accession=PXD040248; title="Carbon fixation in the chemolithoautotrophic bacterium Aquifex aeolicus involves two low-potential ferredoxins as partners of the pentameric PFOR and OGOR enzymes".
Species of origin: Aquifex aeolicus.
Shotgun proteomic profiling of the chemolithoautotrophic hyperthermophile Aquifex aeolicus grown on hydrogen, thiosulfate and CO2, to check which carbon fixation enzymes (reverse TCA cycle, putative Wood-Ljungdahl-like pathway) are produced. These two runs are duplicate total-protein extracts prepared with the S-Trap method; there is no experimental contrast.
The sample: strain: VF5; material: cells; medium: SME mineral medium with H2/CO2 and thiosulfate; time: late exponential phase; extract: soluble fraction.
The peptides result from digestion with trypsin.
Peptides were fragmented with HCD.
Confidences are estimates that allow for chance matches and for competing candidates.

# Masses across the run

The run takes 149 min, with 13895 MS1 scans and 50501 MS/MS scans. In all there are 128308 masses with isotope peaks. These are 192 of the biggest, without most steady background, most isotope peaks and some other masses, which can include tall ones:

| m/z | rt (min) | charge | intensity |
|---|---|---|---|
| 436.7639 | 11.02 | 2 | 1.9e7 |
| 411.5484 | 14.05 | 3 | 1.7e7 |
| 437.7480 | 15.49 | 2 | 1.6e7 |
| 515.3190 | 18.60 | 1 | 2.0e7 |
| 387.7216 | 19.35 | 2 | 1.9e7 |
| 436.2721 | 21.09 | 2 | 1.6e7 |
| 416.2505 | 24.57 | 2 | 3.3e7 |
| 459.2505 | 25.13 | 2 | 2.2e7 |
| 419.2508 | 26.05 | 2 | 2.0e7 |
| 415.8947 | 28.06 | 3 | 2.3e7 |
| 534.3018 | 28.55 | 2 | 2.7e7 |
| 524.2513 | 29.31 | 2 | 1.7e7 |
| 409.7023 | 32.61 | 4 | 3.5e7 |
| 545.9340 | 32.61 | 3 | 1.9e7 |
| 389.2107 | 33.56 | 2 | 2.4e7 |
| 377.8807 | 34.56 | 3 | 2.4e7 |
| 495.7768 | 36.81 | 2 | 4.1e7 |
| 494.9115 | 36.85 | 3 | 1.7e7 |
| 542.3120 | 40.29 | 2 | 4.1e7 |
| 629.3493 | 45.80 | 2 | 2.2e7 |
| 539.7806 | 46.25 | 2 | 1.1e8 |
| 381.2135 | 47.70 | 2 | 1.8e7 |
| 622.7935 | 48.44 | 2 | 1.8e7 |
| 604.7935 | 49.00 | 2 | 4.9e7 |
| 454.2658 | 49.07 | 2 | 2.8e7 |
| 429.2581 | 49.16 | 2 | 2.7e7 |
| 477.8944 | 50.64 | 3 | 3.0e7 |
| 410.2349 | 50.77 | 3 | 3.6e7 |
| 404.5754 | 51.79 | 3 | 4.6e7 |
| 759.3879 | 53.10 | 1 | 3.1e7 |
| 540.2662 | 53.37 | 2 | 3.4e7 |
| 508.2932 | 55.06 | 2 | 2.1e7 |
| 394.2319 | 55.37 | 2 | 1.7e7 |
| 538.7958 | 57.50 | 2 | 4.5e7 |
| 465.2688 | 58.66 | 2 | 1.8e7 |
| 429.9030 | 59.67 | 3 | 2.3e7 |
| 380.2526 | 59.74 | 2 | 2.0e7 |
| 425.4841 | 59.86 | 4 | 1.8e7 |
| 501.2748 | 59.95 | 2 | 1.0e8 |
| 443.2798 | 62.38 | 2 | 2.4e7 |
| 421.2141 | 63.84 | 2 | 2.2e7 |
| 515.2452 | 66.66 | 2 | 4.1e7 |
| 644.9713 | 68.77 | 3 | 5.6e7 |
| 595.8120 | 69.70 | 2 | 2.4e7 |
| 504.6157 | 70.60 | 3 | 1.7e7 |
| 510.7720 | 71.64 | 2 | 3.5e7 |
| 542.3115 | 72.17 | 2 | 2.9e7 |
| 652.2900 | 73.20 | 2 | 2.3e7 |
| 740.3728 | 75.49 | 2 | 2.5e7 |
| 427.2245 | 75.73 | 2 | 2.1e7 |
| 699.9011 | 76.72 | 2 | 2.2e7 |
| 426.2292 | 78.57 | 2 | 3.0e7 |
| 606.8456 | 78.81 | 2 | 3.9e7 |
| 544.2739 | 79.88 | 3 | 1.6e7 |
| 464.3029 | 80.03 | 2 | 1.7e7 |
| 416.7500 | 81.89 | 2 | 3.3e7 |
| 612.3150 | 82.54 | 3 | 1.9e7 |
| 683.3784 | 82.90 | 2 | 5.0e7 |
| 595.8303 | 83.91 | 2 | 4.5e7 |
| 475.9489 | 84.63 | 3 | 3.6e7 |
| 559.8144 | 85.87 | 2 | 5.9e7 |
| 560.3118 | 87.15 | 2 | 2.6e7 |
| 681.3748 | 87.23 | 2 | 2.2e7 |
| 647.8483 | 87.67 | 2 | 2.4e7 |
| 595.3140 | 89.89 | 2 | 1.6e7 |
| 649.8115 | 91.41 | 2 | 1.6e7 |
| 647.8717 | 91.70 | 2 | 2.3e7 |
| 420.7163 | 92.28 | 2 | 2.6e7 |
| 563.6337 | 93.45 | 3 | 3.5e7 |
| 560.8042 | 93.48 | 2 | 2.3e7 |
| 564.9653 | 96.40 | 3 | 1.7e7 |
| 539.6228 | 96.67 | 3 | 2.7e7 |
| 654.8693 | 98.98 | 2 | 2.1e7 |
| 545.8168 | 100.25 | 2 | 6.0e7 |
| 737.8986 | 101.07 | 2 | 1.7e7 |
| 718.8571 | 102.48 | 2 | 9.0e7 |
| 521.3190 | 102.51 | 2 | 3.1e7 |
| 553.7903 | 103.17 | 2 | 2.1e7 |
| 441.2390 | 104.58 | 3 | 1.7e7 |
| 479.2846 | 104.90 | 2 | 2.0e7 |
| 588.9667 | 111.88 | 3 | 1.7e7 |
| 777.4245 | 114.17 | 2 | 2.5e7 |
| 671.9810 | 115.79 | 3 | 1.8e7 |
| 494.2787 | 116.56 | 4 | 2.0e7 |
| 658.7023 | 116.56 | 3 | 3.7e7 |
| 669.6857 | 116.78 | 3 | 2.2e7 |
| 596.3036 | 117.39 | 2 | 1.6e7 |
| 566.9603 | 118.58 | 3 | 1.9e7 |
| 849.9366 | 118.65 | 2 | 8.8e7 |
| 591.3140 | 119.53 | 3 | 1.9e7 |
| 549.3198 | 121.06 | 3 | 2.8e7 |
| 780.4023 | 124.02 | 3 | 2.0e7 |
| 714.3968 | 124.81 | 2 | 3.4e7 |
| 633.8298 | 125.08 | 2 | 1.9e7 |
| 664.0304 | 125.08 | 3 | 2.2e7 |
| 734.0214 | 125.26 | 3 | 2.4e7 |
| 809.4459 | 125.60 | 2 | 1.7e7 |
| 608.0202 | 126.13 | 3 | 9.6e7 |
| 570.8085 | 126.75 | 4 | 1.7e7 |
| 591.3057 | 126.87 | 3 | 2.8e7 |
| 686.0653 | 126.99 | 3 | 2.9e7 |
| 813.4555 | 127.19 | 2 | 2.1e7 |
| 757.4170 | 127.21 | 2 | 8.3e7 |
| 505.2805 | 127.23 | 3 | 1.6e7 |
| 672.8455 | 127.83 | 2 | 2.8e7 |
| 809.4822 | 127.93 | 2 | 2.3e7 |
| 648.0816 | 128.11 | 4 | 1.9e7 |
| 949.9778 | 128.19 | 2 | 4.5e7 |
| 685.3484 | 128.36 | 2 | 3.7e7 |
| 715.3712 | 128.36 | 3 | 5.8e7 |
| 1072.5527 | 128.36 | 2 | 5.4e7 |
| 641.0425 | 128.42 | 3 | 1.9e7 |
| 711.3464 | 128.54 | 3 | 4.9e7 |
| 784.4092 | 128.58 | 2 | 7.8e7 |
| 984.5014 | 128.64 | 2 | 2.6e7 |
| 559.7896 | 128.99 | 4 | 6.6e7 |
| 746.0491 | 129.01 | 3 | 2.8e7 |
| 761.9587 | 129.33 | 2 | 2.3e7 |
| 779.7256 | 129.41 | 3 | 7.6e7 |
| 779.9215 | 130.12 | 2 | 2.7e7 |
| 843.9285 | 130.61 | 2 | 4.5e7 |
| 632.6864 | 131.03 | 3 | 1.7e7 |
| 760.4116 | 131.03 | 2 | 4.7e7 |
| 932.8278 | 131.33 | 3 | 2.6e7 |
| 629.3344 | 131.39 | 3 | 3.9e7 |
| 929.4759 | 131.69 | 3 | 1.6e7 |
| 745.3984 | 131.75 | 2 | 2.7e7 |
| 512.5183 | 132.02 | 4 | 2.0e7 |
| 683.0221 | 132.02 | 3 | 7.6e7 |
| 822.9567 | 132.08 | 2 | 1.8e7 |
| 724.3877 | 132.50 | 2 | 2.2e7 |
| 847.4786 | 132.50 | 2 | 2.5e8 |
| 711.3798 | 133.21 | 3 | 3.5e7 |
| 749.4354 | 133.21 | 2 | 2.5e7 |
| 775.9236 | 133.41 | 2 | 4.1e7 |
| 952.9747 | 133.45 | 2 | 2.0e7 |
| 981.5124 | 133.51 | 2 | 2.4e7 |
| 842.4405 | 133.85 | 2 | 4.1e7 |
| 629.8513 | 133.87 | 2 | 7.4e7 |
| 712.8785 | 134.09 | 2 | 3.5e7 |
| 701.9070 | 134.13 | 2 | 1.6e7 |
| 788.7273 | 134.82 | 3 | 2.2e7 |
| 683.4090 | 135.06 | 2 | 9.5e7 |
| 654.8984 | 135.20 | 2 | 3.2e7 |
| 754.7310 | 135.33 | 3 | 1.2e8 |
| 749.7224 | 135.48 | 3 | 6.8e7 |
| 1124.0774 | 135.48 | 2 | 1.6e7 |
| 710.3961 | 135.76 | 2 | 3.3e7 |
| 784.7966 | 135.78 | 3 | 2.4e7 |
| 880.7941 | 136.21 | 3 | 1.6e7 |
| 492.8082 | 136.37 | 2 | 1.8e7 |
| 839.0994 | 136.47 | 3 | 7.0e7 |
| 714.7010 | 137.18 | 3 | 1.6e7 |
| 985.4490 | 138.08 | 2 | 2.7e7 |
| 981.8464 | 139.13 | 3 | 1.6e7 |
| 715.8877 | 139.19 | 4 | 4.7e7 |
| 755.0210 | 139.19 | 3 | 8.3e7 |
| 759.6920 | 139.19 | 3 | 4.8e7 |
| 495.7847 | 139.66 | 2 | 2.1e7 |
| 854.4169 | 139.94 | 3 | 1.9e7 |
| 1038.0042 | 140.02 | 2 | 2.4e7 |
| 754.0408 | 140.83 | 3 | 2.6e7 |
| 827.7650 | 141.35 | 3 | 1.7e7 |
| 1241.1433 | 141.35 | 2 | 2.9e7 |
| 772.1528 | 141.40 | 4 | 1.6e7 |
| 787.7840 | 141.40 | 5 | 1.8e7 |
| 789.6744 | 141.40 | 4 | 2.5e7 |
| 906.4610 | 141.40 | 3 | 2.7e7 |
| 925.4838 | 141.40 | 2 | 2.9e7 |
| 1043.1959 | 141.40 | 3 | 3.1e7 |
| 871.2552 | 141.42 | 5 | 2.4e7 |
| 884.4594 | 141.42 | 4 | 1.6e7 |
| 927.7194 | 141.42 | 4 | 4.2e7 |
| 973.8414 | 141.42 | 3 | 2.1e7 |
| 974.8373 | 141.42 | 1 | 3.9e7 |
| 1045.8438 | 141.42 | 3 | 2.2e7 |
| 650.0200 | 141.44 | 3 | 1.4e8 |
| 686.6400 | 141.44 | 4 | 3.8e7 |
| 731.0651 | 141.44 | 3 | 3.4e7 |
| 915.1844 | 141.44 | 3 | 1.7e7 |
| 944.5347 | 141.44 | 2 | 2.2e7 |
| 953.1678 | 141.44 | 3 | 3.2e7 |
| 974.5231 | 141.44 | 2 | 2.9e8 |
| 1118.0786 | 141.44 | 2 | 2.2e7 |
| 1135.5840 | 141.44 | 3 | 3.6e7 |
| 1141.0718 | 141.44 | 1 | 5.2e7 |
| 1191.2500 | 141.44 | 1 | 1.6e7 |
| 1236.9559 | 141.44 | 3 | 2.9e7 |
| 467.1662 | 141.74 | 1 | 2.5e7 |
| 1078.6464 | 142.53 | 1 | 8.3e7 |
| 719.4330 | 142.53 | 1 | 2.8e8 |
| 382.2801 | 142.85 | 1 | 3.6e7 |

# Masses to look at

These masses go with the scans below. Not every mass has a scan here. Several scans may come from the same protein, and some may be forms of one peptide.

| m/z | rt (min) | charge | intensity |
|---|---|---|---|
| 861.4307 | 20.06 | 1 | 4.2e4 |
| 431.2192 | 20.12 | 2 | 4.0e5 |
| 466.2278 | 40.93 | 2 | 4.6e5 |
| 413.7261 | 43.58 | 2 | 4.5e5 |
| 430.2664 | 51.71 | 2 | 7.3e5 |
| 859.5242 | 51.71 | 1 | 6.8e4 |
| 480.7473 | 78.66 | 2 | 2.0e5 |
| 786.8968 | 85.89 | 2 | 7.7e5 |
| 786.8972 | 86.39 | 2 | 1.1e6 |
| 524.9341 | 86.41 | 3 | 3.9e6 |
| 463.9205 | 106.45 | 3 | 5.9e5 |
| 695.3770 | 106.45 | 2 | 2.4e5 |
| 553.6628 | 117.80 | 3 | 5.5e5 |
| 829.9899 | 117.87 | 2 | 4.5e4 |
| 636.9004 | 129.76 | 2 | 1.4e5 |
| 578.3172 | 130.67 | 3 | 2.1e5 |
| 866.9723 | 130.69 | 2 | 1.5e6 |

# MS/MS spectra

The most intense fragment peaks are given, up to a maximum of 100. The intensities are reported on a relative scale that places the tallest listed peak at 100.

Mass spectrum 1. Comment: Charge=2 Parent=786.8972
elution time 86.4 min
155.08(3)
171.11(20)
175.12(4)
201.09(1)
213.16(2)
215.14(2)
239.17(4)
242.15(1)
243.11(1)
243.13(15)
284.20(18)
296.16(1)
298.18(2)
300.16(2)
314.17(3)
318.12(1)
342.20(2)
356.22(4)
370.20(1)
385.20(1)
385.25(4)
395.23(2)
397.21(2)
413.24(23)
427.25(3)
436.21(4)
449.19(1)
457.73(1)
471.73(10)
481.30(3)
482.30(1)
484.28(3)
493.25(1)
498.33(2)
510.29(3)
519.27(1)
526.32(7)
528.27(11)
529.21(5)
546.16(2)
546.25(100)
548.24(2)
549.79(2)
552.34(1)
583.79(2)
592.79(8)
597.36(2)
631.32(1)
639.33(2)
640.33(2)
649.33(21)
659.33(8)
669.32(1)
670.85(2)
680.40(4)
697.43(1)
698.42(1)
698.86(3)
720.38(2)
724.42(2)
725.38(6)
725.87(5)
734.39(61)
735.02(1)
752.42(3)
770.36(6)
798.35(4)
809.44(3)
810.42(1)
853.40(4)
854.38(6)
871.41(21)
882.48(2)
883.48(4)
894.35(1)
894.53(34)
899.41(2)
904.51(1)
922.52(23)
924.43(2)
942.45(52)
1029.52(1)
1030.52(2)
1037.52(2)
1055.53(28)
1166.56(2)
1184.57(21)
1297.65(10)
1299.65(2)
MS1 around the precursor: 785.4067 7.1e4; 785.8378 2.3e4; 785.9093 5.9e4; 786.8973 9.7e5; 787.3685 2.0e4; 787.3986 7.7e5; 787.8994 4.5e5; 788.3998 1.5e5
Fragment assignments: 175.12 y1+ +R | 942.45 b7+ | 471.73 b7++ | 1055.53 b8+ +L | 528.27 b8++ | 924.43 b7-H2O+ | 1037.52 b8-H2O+ | 519.27 b8-H2O++
Assignment: TRM[+15.9949]INYFLLDDR
Confidence: 0.45
Runners-up: another sequence or form 0.55

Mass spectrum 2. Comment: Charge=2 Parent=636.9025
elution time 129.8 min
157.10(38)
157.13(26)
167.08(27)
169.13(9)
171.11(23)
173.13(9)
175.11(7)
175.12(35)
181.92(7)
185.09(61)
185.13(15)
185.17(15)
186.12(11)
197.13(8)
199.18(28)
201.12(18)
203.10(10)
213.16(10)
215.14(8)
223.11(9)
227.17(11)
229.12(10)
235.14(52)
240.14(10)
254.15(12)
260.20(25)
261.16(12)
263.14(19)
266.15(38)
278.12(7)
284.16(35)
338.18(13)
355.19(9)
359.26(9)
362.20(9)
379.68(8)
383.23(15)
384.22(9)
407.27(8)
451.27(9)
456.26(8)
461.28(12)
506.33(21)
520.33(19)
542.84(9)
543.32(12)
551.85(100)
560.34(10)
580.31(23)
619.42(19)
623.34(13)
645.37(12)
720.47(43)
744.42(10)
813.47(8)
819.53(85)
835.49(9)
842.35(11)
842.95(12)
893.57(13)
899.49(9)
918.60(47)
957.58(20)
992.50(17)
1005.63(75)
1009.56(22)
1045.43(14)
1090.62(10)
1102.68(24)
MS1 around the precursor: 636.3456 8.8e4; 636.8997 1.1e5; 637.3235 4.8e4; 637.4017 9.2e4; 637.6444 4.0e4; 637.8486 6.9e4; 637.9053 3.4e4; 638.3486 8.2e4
Fragment assignments: 260.20 y2+ +IK | 359.26 y3+ +V | 506.33 y4+ +F | 619.42 y5+ +I | 720.47 y6+ +T | 819.53 y7+ +V | 918.60 y8+ +V | 1005.63 y9+ +S | 1102.68 y10+ +P | 551.85 y10++ | 171.11 b2+ +VA | 355.19 b4+ +PS | 542.84 y10-H2O++ | 266.15 int. PSV-H2O | 284.16 int. PSV | 383.23 int. PSVV | 461.28 int. VTIF
Assignment: VAPSVVTIFVIK
Confidence: 0.99

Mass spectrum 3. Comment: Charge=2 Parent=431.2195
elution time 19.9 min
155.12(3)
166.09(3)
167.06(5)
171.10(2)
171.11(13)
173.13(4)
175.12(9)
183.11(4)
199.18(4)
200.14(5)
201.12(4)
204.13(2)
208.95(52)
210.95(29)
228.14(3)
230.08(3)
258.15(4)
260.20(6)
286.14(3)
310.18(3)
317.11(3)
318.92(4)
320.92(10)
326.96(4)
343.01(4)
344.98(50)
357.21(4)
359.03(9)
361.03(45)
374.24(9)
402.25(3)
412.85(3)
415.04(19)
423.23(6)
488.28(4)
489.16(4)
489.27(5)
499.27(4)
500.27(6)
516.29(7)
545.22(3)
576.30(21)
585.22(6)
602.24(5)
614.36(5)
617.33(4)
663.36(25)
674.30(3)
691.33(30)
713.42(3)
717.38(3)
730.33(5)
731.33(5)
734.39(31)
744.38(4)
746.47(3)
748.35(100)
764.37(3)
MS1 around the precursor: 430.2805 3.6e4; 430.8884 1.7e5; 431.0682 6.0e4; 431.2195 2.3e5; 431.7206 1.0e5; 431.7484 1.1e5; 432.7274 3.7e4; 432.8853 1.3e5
Fragment assignments: 260.20 y2+ +LK | 374.24 y3+ +N | 489.27 y4+ +D | 576.30 y5+ +S | 691.33 y6+ +D | 748.35 y7+ +G | 171.11 b2+ +LG | 286.14 b3+ +D | 602.24 b6+ +SDN | 357.21 y3-NH3+ | 674.30 y6-NH3+ | 730.33 y7-H2O+ | 585.22 b6-NH3+ | 258.15 a3+ | 317.11 int. SDN
Assignment: LGDSDNLK
Confidence: 0.99

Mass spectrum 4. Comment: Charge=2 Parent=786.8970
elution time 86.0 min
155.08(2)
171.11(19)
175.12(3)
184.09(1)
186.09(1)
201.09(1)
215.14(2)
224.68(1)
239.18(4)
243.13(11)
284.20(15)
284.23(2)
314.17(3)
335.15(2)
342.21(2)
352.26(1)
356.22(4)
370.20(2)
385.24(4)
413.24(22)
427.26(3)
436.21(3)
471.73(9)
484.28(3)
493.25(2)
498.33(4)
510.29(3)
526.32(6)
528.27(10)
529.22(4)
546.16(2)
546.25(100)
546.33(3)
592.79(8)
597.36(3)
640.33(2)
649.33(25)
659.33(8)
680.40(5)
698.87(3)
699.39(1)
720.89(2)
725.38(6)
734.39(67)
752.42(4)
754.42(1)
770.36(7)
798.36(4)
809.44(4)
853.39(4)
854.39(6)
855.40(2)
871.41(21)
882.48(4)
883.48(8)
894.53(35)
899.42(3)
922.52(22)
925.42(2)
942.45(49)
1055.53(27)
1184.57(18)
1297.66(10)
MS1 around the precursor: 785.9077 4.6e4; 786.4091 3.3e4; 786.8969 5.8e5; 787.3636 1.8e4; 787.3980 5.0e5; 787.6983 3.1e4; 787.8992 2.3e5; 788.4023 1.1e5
Fragment assignments: 175.12 y1+ +R | 942.45 b7+ | 471.73 b7++ | 1055.53 b8+ +L | 528.27 b8++ | 925.42 b7-NH3+
Assignment: TRM[+15.9949]INYFLLDDR
Confidence: 0.65
Runners-up: another sequence or form 0.35

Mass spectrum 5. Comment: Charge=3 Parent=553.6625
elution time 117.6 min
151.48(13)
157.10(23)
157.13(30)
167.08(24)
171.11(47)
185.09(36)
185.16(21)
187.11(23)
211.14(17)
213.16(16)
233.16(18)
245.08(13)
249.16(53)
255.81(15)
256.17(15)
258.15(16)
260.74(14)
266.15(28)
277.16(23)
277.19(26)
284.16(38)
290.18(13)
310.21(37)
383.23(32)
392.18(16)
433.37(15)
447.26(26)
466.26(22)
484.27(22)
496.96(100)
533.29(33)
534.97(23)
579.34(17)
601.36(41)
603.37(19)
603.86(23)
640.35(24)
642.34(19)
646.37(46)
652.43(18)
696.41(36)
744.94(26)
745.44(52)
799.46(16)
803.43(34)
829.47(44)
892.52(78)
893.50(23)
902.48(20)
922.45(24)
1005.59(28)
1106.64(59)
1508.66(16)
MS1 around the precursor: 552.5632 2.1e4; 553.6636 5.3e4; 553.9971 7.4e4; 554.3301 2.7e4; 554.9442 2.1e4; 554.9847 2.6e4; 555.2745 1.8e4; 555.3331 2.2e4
Against scan 2, this peptide measures about 386.18 Da heavier. Recurring here: that scan's b2+. Shifted by that mass: scan 2's y2+ to 646.37 (y5+ here), y3+ to 745.44 (y6+ here), y4+ to 892.52 (y7+ here), y5+ to 1005.59 (y8+ here), y6+ to 1106.64 (y9+ here).
Fragment assignments: 533.29 y4+ | 646.37 y5+ +I | 745.44 y6+ +V | 892.52 y7+ +F | 1005.59 y8+ +I | 1106.64 y9+ +T | 603.37 y10++ +V | 696.41 y12++ +SV | 744.94 y13++ +P | 496.96 y13+++ | 171.11 b2+ +VA | 258.15 y2-H2O+ | 266.15 int. PSV-H2O | 284.16 int. PSV | 383.23 int. PSVV | 603.86 y10++ 13C
Assignment: VAPSVVTIFVIKEEK
Confidence: 0.99

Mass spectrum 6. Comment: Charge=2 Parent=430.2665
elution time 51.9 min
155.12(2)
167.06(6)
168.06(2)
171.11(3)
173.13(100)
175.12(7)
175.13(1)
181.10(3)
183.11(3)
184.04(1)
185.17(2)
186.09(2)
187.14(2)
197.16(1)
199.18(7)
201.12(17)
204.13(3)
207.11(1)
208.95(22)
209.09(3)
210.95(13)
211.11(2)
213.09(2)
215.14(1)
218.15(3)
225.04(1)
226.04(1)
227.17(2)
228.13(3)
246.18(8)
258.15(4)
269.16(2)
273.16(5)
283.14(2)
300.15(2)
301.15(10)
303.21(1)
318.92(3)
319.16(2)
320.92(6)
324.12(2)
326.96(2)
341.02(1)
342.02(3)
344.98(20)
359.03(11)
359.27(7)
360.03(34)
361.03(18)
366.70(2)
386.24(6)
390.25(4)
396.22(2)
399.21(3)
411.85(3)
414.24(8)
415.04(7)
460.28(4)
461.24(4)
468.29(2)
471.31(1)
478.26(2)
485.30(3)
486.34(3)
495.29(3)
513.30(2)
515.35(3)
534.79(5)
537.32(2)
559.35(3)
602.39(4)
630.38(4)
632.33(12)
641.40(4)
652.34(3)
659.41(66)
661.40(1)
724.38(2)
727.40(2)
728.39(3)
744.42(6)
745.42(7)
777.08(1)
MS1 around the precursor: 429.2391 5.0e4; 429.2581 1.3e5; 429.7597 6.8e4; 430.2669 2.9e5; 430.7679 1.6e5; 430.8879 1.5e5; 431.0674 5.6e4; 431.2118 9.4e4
Fragment assignments: 246.18 y2+ +VK | 359.27 y3+ +I | 515.35 y5+ +GV | 602.39 y6+ +S | 659.41 y7+ +G | 201.12 b2+ +SL | 258.15 b3+ +G | 641.40 y7-H2O+ | 183.11 b2-H2O+ | 173.13 a2+ | 301.15 int. GSGV
Assignment: SLGSGVIVK
Confidence: 0.99

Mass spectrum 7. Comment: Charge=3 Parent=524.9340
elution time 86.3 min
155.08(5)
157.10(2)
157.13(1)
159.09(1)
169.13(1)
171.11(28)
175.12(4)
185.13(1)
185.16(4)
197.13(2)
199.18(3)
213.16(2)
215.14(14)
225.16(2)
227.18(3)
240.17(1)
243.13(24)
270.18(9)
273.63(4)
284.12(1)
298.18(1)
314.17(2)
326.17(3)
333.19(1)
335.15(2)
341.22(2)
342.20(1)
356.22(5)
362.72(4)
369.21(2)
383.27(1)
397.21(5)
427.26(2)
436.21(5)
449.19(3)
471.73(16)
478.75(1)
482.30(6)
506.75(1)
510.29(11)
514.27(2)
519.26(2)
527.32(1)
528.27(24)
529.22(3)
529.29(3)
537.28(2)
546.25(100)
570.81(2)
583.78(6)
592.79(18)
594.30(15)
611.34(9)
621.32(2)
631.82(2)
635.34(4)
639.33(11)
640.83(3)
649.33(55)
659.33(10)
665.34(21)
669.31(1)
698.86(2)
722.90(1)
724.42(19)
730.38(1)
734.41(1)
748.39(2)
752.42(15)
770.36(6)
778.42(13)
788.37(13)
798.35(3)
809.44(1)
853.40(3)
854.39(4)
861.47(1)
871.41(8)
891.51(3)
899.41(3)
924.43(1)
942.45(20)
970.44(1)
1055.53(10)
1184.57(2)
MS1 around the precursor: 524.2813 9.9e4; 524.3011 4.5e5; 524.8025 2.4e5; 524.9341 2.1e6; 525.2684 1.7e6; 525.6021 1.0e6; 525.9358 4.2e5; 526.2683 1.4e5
Fragment assignments: 175.12 y1+ +R | 942.45 b7+ | 471.73 b7++ | 1055.53 b8+ +L | 528.27 b8++ | 924.43 b7-H2O+
Assignment: TRM[+15.9949]INYFLLDDR
Confidence: 0.80
Runners-up: another sequence or form 0.20

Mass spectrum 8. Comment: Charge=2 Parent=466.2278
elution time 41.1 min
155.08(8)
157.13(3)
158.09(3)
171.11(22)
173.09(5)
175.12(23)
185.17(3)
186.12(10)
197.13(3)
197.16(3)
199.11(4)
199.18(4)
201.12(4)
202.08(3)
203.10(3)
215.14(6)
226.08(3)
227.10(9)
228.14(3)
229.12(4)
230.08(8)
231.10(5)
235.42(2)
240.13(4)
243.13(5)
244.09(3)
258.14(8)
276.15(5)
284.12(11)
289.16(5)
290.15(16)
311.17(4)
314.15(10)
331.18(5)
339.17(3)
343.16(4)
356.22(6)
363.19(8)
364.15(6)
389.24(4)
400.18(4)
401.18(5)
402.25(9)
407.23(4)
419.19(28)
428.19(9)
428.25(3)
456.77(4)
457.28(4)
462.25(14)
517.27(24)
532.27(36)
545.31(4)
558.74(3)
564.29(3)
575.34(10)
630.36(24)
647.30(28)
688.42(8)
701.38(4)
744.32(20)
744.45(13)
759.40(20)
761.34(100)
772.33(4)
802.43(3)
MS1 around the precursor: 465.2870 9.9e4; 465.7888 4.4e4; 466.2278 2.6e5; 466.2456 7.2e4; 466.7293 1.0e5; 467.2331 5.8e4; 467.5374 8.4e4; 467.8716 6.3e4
Fragment assignments: 175.12 y1+ +R | 290.15 y2+ +D | 419.19 y3+ +E | 532.27 y4+ +I | 647.30 y5+ +D | 761.34 y6+ +N | 171.11 b2+ +GI | 400.18 b4+ +ND | 158.09 y1-NH3+ | 401.18 y3-H2O+ | 744.32 y6-NH3+ | 201.12 int. DI-CO | 202.08 int. ND-CO | 215.14 int. IE-CO | 228.14 int. IN | 229.12 int. DI | 230.08 int. ND | 243.13 int. IE | 343.16 int. IND
Assignment: GINDIEDR
Confidence: 0.99
Probably mixed in: ATEIDINR (2+, m/z 466.25): 173.09 b2+ | 289.16 y2+ | 402.25 y3+ | 517.27 y4+ | 630.36 y5+ | 759.40 y6+

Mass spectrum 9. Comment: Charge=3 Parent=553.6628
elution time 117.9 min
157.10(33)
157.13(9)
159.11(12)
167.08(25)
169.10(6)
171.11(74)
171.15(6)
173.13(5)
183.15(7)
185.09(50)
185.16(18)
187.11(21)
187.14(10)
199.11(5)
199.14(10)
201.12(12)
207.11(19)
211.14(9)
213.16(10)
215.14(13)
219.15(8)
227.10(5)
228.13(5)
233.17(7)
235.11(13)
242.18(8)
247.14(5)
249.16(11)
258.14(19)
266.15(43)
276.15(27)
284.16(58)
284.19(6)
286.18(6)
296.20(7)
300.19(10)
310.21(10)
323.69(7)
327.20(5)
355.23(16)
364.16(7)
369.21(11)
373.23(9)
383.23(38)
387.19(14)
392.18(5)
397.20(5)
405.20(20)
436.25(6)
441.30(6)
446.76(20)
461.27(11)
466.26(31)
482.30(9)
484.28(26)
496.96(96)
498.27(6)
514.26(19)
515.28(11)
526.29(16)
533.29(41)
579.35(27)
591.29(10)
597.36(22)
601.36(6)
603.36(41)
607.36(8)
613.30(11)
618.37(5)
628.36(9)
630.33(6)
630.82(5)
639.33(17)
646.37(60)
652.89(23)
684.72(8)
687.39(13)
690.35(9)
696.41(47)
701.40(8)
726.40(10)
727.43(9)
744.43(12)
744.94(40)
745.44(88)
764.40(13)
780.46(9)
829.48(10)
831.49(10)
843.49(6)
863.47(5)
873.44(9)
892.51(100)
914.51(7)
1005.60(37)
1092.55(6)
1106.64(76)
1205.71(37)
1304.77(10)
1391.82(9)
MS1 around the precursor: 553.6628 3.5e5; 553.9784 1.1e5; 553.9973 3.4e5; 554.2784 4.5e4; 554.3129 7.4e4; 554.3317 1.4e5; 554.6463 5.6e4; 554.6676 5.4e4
The same precursor as scan 5 and at about the same time. Recurring here: scan 5's y6+, y7+, y8+, y9+, y10++, y12++, y13++ and y13+++.
Fragment assignments: 276.15 y2+ +EK | 405.20 y3+ +E | 533.29 y4+ +K | 646.37 y5+ +I | 323.69 y5++ | 745.44 y6+ +V | 373.23 y6++ | 892.51 y7+ +F | 446.76 y7++ | 1005.60 y8+ +I | 1106.64 y9+ +T | 1205.71 y10+ +V | 603.36 y10++ | 1304.77 y11+ +V | 652.89 y11++ | 1391.82 y12+ +S | 696.41 y12++ | 744.94 y13++ +P | 496.96 y13+++ | 780.46 y14++ +A | 171.11 b2+ +VA | 258.14 y2-H2O+ | 387.19 y3-H2O+ | 515.28 y4-H2O+ | 628.36 y5-H2O+ | 727.43 y6-H2O+ | 436.25 b5-H2O+ | 157.10 int. PS-CO | 159.11 int. SV-CO | 167.08 int. PS-H2O | 169.10 int. AP | 171.15 int. VV-CO | 173.13 int. VT-CO | 185.09 int. PS | 185.16 int. VI-CO | 187.11 int. SV | 187.14 int. TI-CO | 199.14 int. VV | 201.12 int. VT | 213.16 int. VI | 215.14 int. TI | 219.15 int. FV-CO | 242.18 int. IK | 247.14 int. FV | 266.15 int. PSV-H2O | 284.16 int. PSV | 286.18 int. SVV | 300.19 int. VVT | 383.23 int. PSVV | 461.27 int. VTIF | 484.28 int. PSVVT | 597.36 int. PSVVTI
Assignment: VAPSVVTIFVIKEEK
Confidence: 0.99

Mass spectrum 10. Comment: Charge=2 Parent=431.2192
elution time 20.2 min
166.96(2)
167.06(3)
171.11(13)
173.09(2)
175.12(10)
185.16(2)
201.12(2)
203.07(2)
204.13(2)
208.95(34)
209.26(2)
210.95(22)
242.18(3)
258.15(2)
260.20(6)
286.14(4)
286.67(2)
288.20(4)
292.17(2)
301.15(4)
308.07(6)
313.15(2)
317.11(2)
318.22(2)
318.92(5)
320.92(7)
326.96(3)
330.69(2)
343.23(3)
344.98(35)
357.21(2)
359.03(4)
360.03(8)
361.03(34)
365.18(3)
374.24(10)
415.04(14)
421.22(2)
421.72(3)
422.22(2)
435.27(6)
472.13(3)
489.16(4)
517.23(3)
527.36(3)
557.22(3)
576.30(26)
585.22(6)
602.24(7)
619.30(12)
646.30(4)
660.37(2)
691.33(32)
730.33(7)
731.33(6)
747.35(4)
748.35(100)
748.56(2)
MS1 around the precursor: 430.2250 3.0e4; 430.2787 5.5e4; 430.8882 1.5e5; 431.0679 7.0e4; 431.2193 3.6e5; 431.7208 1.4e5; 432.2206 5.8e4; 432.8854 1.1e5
The same precursor as scan 3 and at about the same time. Recurring here: scan 3's b2+, b3+, b6+, y2+, y3+, y5+, y6+ and y7+.
Fragment assignments: 260.20 y2+ +LK | 374.24 y3+ +N | 576.30 y5+ +SD | 691.33 y6+ +D | 748.35 y7+ +G | 171.11 b2+ +LG | 286.14 b3+ +D | 602.24 b6+ +SDN | 242.18 y2-H2O+ | 730.33 y7-H2O+ | 585.22 b6-NH3+ | 258.15 a3+ | 422.22 parent-H2O++ | 203.07 int. DS | 317.11 int. SDN
Assignment: LGDSDNLK
Confidence: 0.99

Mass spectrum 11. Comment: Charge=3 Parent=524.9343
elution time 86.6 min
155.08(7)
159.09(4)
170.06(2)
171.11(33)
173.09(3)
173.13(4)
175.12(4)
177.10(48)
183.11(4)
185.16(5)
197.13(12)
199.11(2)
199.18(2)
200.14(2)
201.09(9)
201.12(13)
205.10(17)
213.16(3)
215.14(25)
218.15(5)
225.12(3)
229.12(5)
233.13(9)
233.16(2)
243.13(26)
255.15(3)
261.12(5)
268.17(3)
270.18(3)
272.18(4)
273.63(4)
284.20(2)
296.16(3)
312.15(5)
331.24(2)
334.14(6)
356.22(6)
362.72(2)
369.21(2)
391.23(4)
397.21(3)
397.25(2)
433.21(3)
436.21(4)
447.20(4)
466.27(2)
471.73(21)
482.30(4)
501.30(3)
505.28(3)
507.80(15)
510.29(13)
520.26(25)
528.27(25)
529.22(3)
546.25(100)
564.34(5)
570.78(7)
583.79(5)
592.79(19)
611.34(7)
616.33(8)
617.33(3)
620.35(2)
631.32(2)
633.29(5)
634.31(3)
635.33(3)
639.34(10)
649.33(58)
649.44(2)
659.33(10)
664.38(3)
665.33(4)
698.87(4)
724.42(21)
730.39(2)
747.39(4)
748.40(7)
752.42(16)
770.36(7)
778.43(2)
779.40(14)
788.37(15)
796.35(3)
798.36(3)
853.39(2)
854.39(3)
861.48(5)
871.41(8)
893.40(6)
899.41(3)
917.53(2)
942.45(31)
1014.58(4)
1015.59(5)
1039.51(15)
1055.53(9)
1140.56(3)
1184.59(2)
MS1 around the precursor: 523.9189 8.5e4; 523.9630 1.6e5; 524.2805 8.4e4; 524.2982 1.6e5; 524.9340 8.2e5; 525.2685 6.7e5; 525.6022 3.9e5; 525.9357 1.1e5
Fragment assignments: 175.12 y1+ +R | 942.45 b7+ | 471.73 b7++ | 1055.53 b8+ +L | 528.27 b8++
Assignment: TRM[+15.9949]INYFLLDDR
Confidence: 0.40
Runners-up: another sequence or form 0.60

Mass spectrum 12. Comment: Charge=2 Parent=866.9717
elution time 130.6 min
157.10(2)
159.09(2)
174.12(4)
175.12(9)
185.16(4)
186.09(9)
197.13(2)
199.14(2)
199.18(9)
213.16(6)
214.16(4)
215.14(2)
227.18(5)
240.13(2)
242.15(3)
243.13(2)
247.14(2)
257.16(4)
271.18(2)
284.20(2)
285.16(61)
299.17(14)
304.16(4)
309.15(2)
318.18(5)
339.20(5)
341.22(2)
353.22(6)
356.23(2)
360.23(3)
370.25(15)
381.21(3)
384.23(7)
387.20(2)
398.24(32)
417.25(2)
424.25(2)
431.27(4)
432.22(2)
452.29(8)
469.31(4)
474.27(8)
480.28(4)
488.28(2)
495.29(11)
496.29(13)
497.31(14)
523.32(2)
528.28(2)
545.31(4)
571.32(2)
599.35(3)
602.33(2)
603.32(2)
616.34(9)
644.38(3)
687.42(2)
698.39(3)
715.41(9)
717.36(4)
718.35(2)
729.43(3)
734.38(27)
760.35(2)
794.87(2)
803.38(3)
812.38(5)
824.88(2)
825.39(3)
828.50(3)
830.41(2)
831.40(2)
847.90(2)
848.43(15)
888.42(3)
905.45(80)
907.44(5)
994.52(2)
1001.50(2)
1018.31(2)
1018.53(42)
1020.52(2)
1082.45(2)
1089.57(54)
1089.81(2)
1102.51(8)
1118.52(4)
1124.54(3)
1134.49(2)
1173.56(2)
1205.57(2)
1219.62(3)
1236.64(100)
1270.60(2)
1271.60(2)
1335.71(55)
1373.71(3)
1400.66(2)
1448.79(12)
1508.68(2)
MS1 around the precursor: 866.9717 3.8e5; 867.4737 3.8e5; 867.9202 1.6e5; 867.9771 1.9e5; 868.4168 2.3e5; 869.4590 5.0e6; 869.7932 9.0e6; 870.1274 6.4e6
Fragment assignments: 175.12 y1+ +R | 304.16 y2+ +E | 474.27 y4+ +GL | 734.38 y6+ +PY | 848.43 y7+ +N | 905.45 y8+ +G | 1018.53 y9+ +I | 1089.57 y10+ +A | 1236.64 y11+ +F | 1335.71 y12+ +V | 1448.79 y13+ +I | 157.10 b2+ +VG | 285.16 b3+ +Q | 398.24 b4+ +I | 497.31 b5+ +V | 644.38 b6+ +F | 715.41 b7+ +A | 828.50 b8+ +I | 717.36 y6-NH3+ | 830.41 y7-H2O+ | 831.40 y7-NH3+ | 888.42 y8-NH3+ | 1001.50 y9-NH3+ | 1219.62 y11-NH3+ | 381.21 b4-NH3+ | 480.28 b5-NH3+ | 698.39 b7-NH3+ | 257.16 a3+ | 370.25 a4+ | 469.31 a5+ | 687.42 a7+ | 185.16 int. IV-CO | 186.09 int. GQ | 213.16 int. IV | 214.16 int. QI-CO | 215.14 int. LE-CO | 242.15 int. QI | 243.13 int. LE | 247.14 int. VF | 299.17 int. GQI | 318.18 int. VFA | 341.22 int. QIV | 360.23 int. IVF | 431.27 int. IVFA
Assignment: VGQIVFAIGNPYGLER
Confidence: 0.99

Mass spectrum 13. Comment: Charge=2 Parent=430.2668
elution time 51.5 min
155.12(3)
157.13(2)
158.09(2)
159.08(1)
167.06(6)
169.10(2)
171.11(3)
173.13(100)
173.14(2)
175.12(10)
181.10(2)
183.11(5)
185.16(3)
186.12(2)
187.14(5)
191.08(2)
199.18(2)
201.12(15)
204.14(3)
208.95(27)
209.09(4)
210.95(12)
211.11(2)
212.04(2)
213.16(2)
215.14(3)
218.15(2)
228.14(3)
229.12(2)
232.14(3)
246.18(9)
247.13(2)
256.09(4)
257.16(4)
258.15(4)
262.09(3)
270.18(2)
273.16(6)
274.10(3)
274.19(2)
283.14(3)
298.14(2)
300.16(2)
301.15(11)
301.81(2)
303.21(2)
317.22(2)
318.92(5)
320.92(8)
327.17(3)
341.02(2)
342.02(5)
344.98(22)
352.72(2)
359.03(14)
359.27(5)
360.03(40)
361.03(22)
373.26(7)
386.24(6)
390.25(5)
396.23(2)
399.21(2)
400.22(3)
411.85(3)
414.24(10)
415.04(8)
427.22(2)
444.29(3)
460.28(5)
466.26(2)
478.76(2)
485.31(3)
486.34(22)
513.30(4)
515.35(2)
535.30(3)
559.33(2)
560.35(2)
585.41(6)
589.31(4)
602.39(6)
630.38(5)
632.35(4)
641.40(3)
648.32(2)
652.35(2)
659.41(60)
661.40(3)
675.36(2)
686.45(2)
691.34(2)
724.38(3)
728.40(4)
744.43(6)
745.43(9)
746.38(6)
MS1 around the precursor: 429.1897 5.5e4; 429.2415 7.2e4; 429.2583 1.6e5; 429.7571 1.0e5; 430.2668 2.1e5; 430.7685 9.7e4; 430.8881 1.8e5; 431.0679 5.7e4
The same precursor as scan 6 and at about the same time. Shared peaks include scan 6's b2+, b3+, y2+, y3+, y5+, y6+ and y7+.
Fragment assignments: 246.18 y2+ +VK | 359.27 y3+ +I | 515.35 y5+ +GV | 602.39 y6+ +S | 659.41 y7+ +G | 201.12 b2+ +SL | 258.15 b3+ +G | 641.40 y7-H2O+ | 183.11 b2-H2O+ | 327.17 b4-H2O+ | 173.13 a2+ | 270.18 int. GVI | 301.15 int. GSGV
Assignment: SLGSGVIVK
Confidence: 0.98

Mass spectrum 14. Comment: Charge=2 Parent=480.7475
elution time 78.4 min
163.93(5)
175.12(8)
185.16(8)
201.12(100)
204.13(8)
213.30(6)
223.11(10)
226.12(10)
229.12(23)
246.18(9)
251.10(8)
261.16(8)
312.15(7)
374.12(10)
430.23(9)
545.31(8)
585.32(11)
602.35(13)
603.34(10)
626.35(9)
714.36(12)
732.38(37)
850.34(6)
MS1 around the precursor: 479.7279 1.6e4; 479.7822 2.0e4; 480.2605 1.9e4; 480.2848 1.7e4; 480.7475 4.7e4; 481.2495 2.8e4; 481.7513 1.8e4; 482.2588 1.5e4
Fragment assignments: 246.18 y2+ +VK | 603.34 y5+ +EDI | 732.38 y6+ +E | 229.12 b2+ +DL | 585.32 y5-H2O+ | 714.36 y6-H2O+ | 201.12 a2+ | 374.12 int. EED
Assignment: DLEEDIVK
Confidence: 0.75
Runners-up: another sequence or form 0.25

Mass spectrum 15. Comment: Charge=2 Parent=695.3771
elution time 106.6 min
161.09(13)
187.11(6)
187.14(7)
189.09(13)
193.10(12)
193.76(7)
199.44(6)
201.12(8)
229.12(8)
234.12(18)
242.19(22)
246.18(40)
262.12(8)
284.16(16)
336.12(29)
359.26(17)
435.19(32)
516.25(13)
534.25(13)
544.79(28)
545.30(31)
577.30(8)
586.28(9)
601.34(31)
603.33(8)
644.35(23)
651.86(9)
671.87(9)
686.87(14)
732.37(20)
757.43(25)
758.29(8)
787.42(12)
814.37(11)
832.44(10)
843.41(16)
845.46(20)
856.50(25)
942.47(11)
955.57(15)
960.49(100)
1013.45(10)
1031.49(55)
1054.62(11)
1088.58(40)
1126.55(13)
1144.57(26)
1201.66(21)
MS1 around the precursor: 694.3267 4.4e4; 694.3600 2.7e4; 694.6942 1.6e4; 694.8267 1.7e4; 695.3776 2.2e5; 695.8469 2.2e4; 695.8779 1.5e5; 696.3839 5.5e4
Fragment assignments: 246.18 y2+ +VK | 359.26 y3+ +I | 603.33 y5+ +ED | 732.37 y6+ +E | 845.46 y7+ +L | 960.49 y8+ +D | 1088.58 y9+ +K | 544.79 y9++ | 1201.66 y10+ +L | 601.34 y10++ | 651.86 y11++ +T | 189.09 b2+ +ST | 545.30 b5+ +LKD | 787.42 b7+ +LE | 1031.49 b9+ +ED | 516.25 b9++ | 1144.57 b10+ +I | 942.47 y8-H2O+ | 284.16 b3-H2O+ | 1126.55 b10-H2O+ | 161.09 a2+ | 686.87 parent-NH3++ | 201.12 int. DL-CO | 229.12 int. DL | 242.19 int. LK
Assignment: STLKDLEEDIVK
Confidence: 0.99

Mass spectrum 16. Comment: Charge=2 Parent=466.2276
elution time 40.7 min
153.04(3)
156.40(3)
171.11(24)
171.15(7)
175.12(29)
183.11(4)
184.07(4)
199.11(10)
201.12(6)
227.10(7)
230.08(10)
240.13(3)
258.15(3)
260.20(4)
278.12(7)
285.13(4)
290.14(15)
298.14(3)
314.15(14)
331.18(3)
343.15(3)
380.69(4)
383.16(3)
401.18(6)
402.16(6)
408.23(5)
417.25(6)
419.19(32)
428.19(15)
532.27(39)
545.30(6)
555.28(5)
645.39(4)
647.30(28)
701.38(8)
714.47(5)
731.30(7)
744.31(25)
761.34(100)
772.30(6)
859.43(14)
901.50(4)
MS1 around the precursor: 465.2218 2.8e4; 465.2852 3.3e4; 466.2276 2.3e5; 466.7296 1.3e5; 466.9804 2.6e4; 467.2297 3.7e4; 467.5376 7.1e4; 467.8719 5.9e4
The same precursor as scan 8 and at about the same time. The peaks in common include that scan's b2+, y1+, y2+, y3+, y4+, y5+ and y6+.
Fragment assignments: 175.12 y1+ +R | 290.14 y2+ +D | 419.19 y3+ +E | 532.27 y4+ +I | 647.30 y5+ +D | 761.34 y6+ +N | 171.11 b2+ +GI | 401.18 y3-H2O+ | 402.16 y3-NH3+ | 744.31 y6-NH3+ | 230.08 int. ND
Assignment: GINDIEDR
Confidence: 0.99

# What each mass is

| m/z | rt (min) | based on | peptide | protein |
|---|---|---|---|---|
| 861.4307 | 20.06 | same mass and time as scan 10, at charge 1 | LGDSDNLK | htrA |
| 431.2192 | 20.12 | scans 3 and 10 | LGDSDNLK | htrA |
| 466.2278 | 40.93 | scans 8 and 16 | GINDIEDR | htrA |
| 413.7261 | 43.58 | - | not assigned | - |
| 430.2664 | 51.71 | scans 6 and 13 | SLGSGVIVK | htrA |
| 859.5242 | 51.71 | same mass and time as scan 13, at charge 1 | SLGSGVIVK | htrA |
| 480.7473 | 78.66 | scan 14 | DLEEDIVK (uncertain) | htrA, if the peptide is right |
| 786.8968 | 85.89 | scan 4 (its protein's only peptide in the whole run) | TRM[+15.9949]INYFLLDDR (uncertain) | engB, if the peptide is right (rests on one peptide) |
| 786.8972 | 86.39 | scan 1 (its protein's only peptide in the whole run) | TRM[+15.9949]INYFLLDDR (only a guess) | engB, if the peptide is right (rests on one peptide) |
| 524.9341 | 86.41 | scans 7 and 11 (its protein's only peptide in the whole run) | TRM[+15.9949]INYFLLDDR (uncertain) | engB, if the peptide is right (rests on one peptide) |
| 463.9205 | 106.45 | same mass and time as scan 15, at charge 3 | STLKDLEEDIVK | htrA |
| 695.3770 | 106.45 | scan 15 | STLKDLEEDIVK | htrA |
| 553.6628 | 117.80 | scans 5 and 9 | VAPSVVTIFVIKEEK | htrA |
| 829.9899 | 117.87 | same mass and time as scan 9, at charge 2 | VAPSVVTIFVIKEEK | htrA |
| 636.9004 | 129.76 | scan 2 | VAPSVVTIFVIK | htrA |
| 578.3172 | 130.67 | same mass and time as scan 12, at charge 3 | VGQIVFAIGNPYGLER | htrA |
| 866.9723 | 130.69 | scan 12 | VGQIVFAIGNPYGLER | htrA |

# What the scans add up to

- Scans 2, 3, 5, 6, 8, 9, 10, 12, 13, 15 and 16: 7 peptides of Periplasmic serine protease (htrA, O67436). These scans cover residues 18-29, 34-48, 74-82, 137-144 and 148-171 of its 453 residues. Scan 14 may belong here too.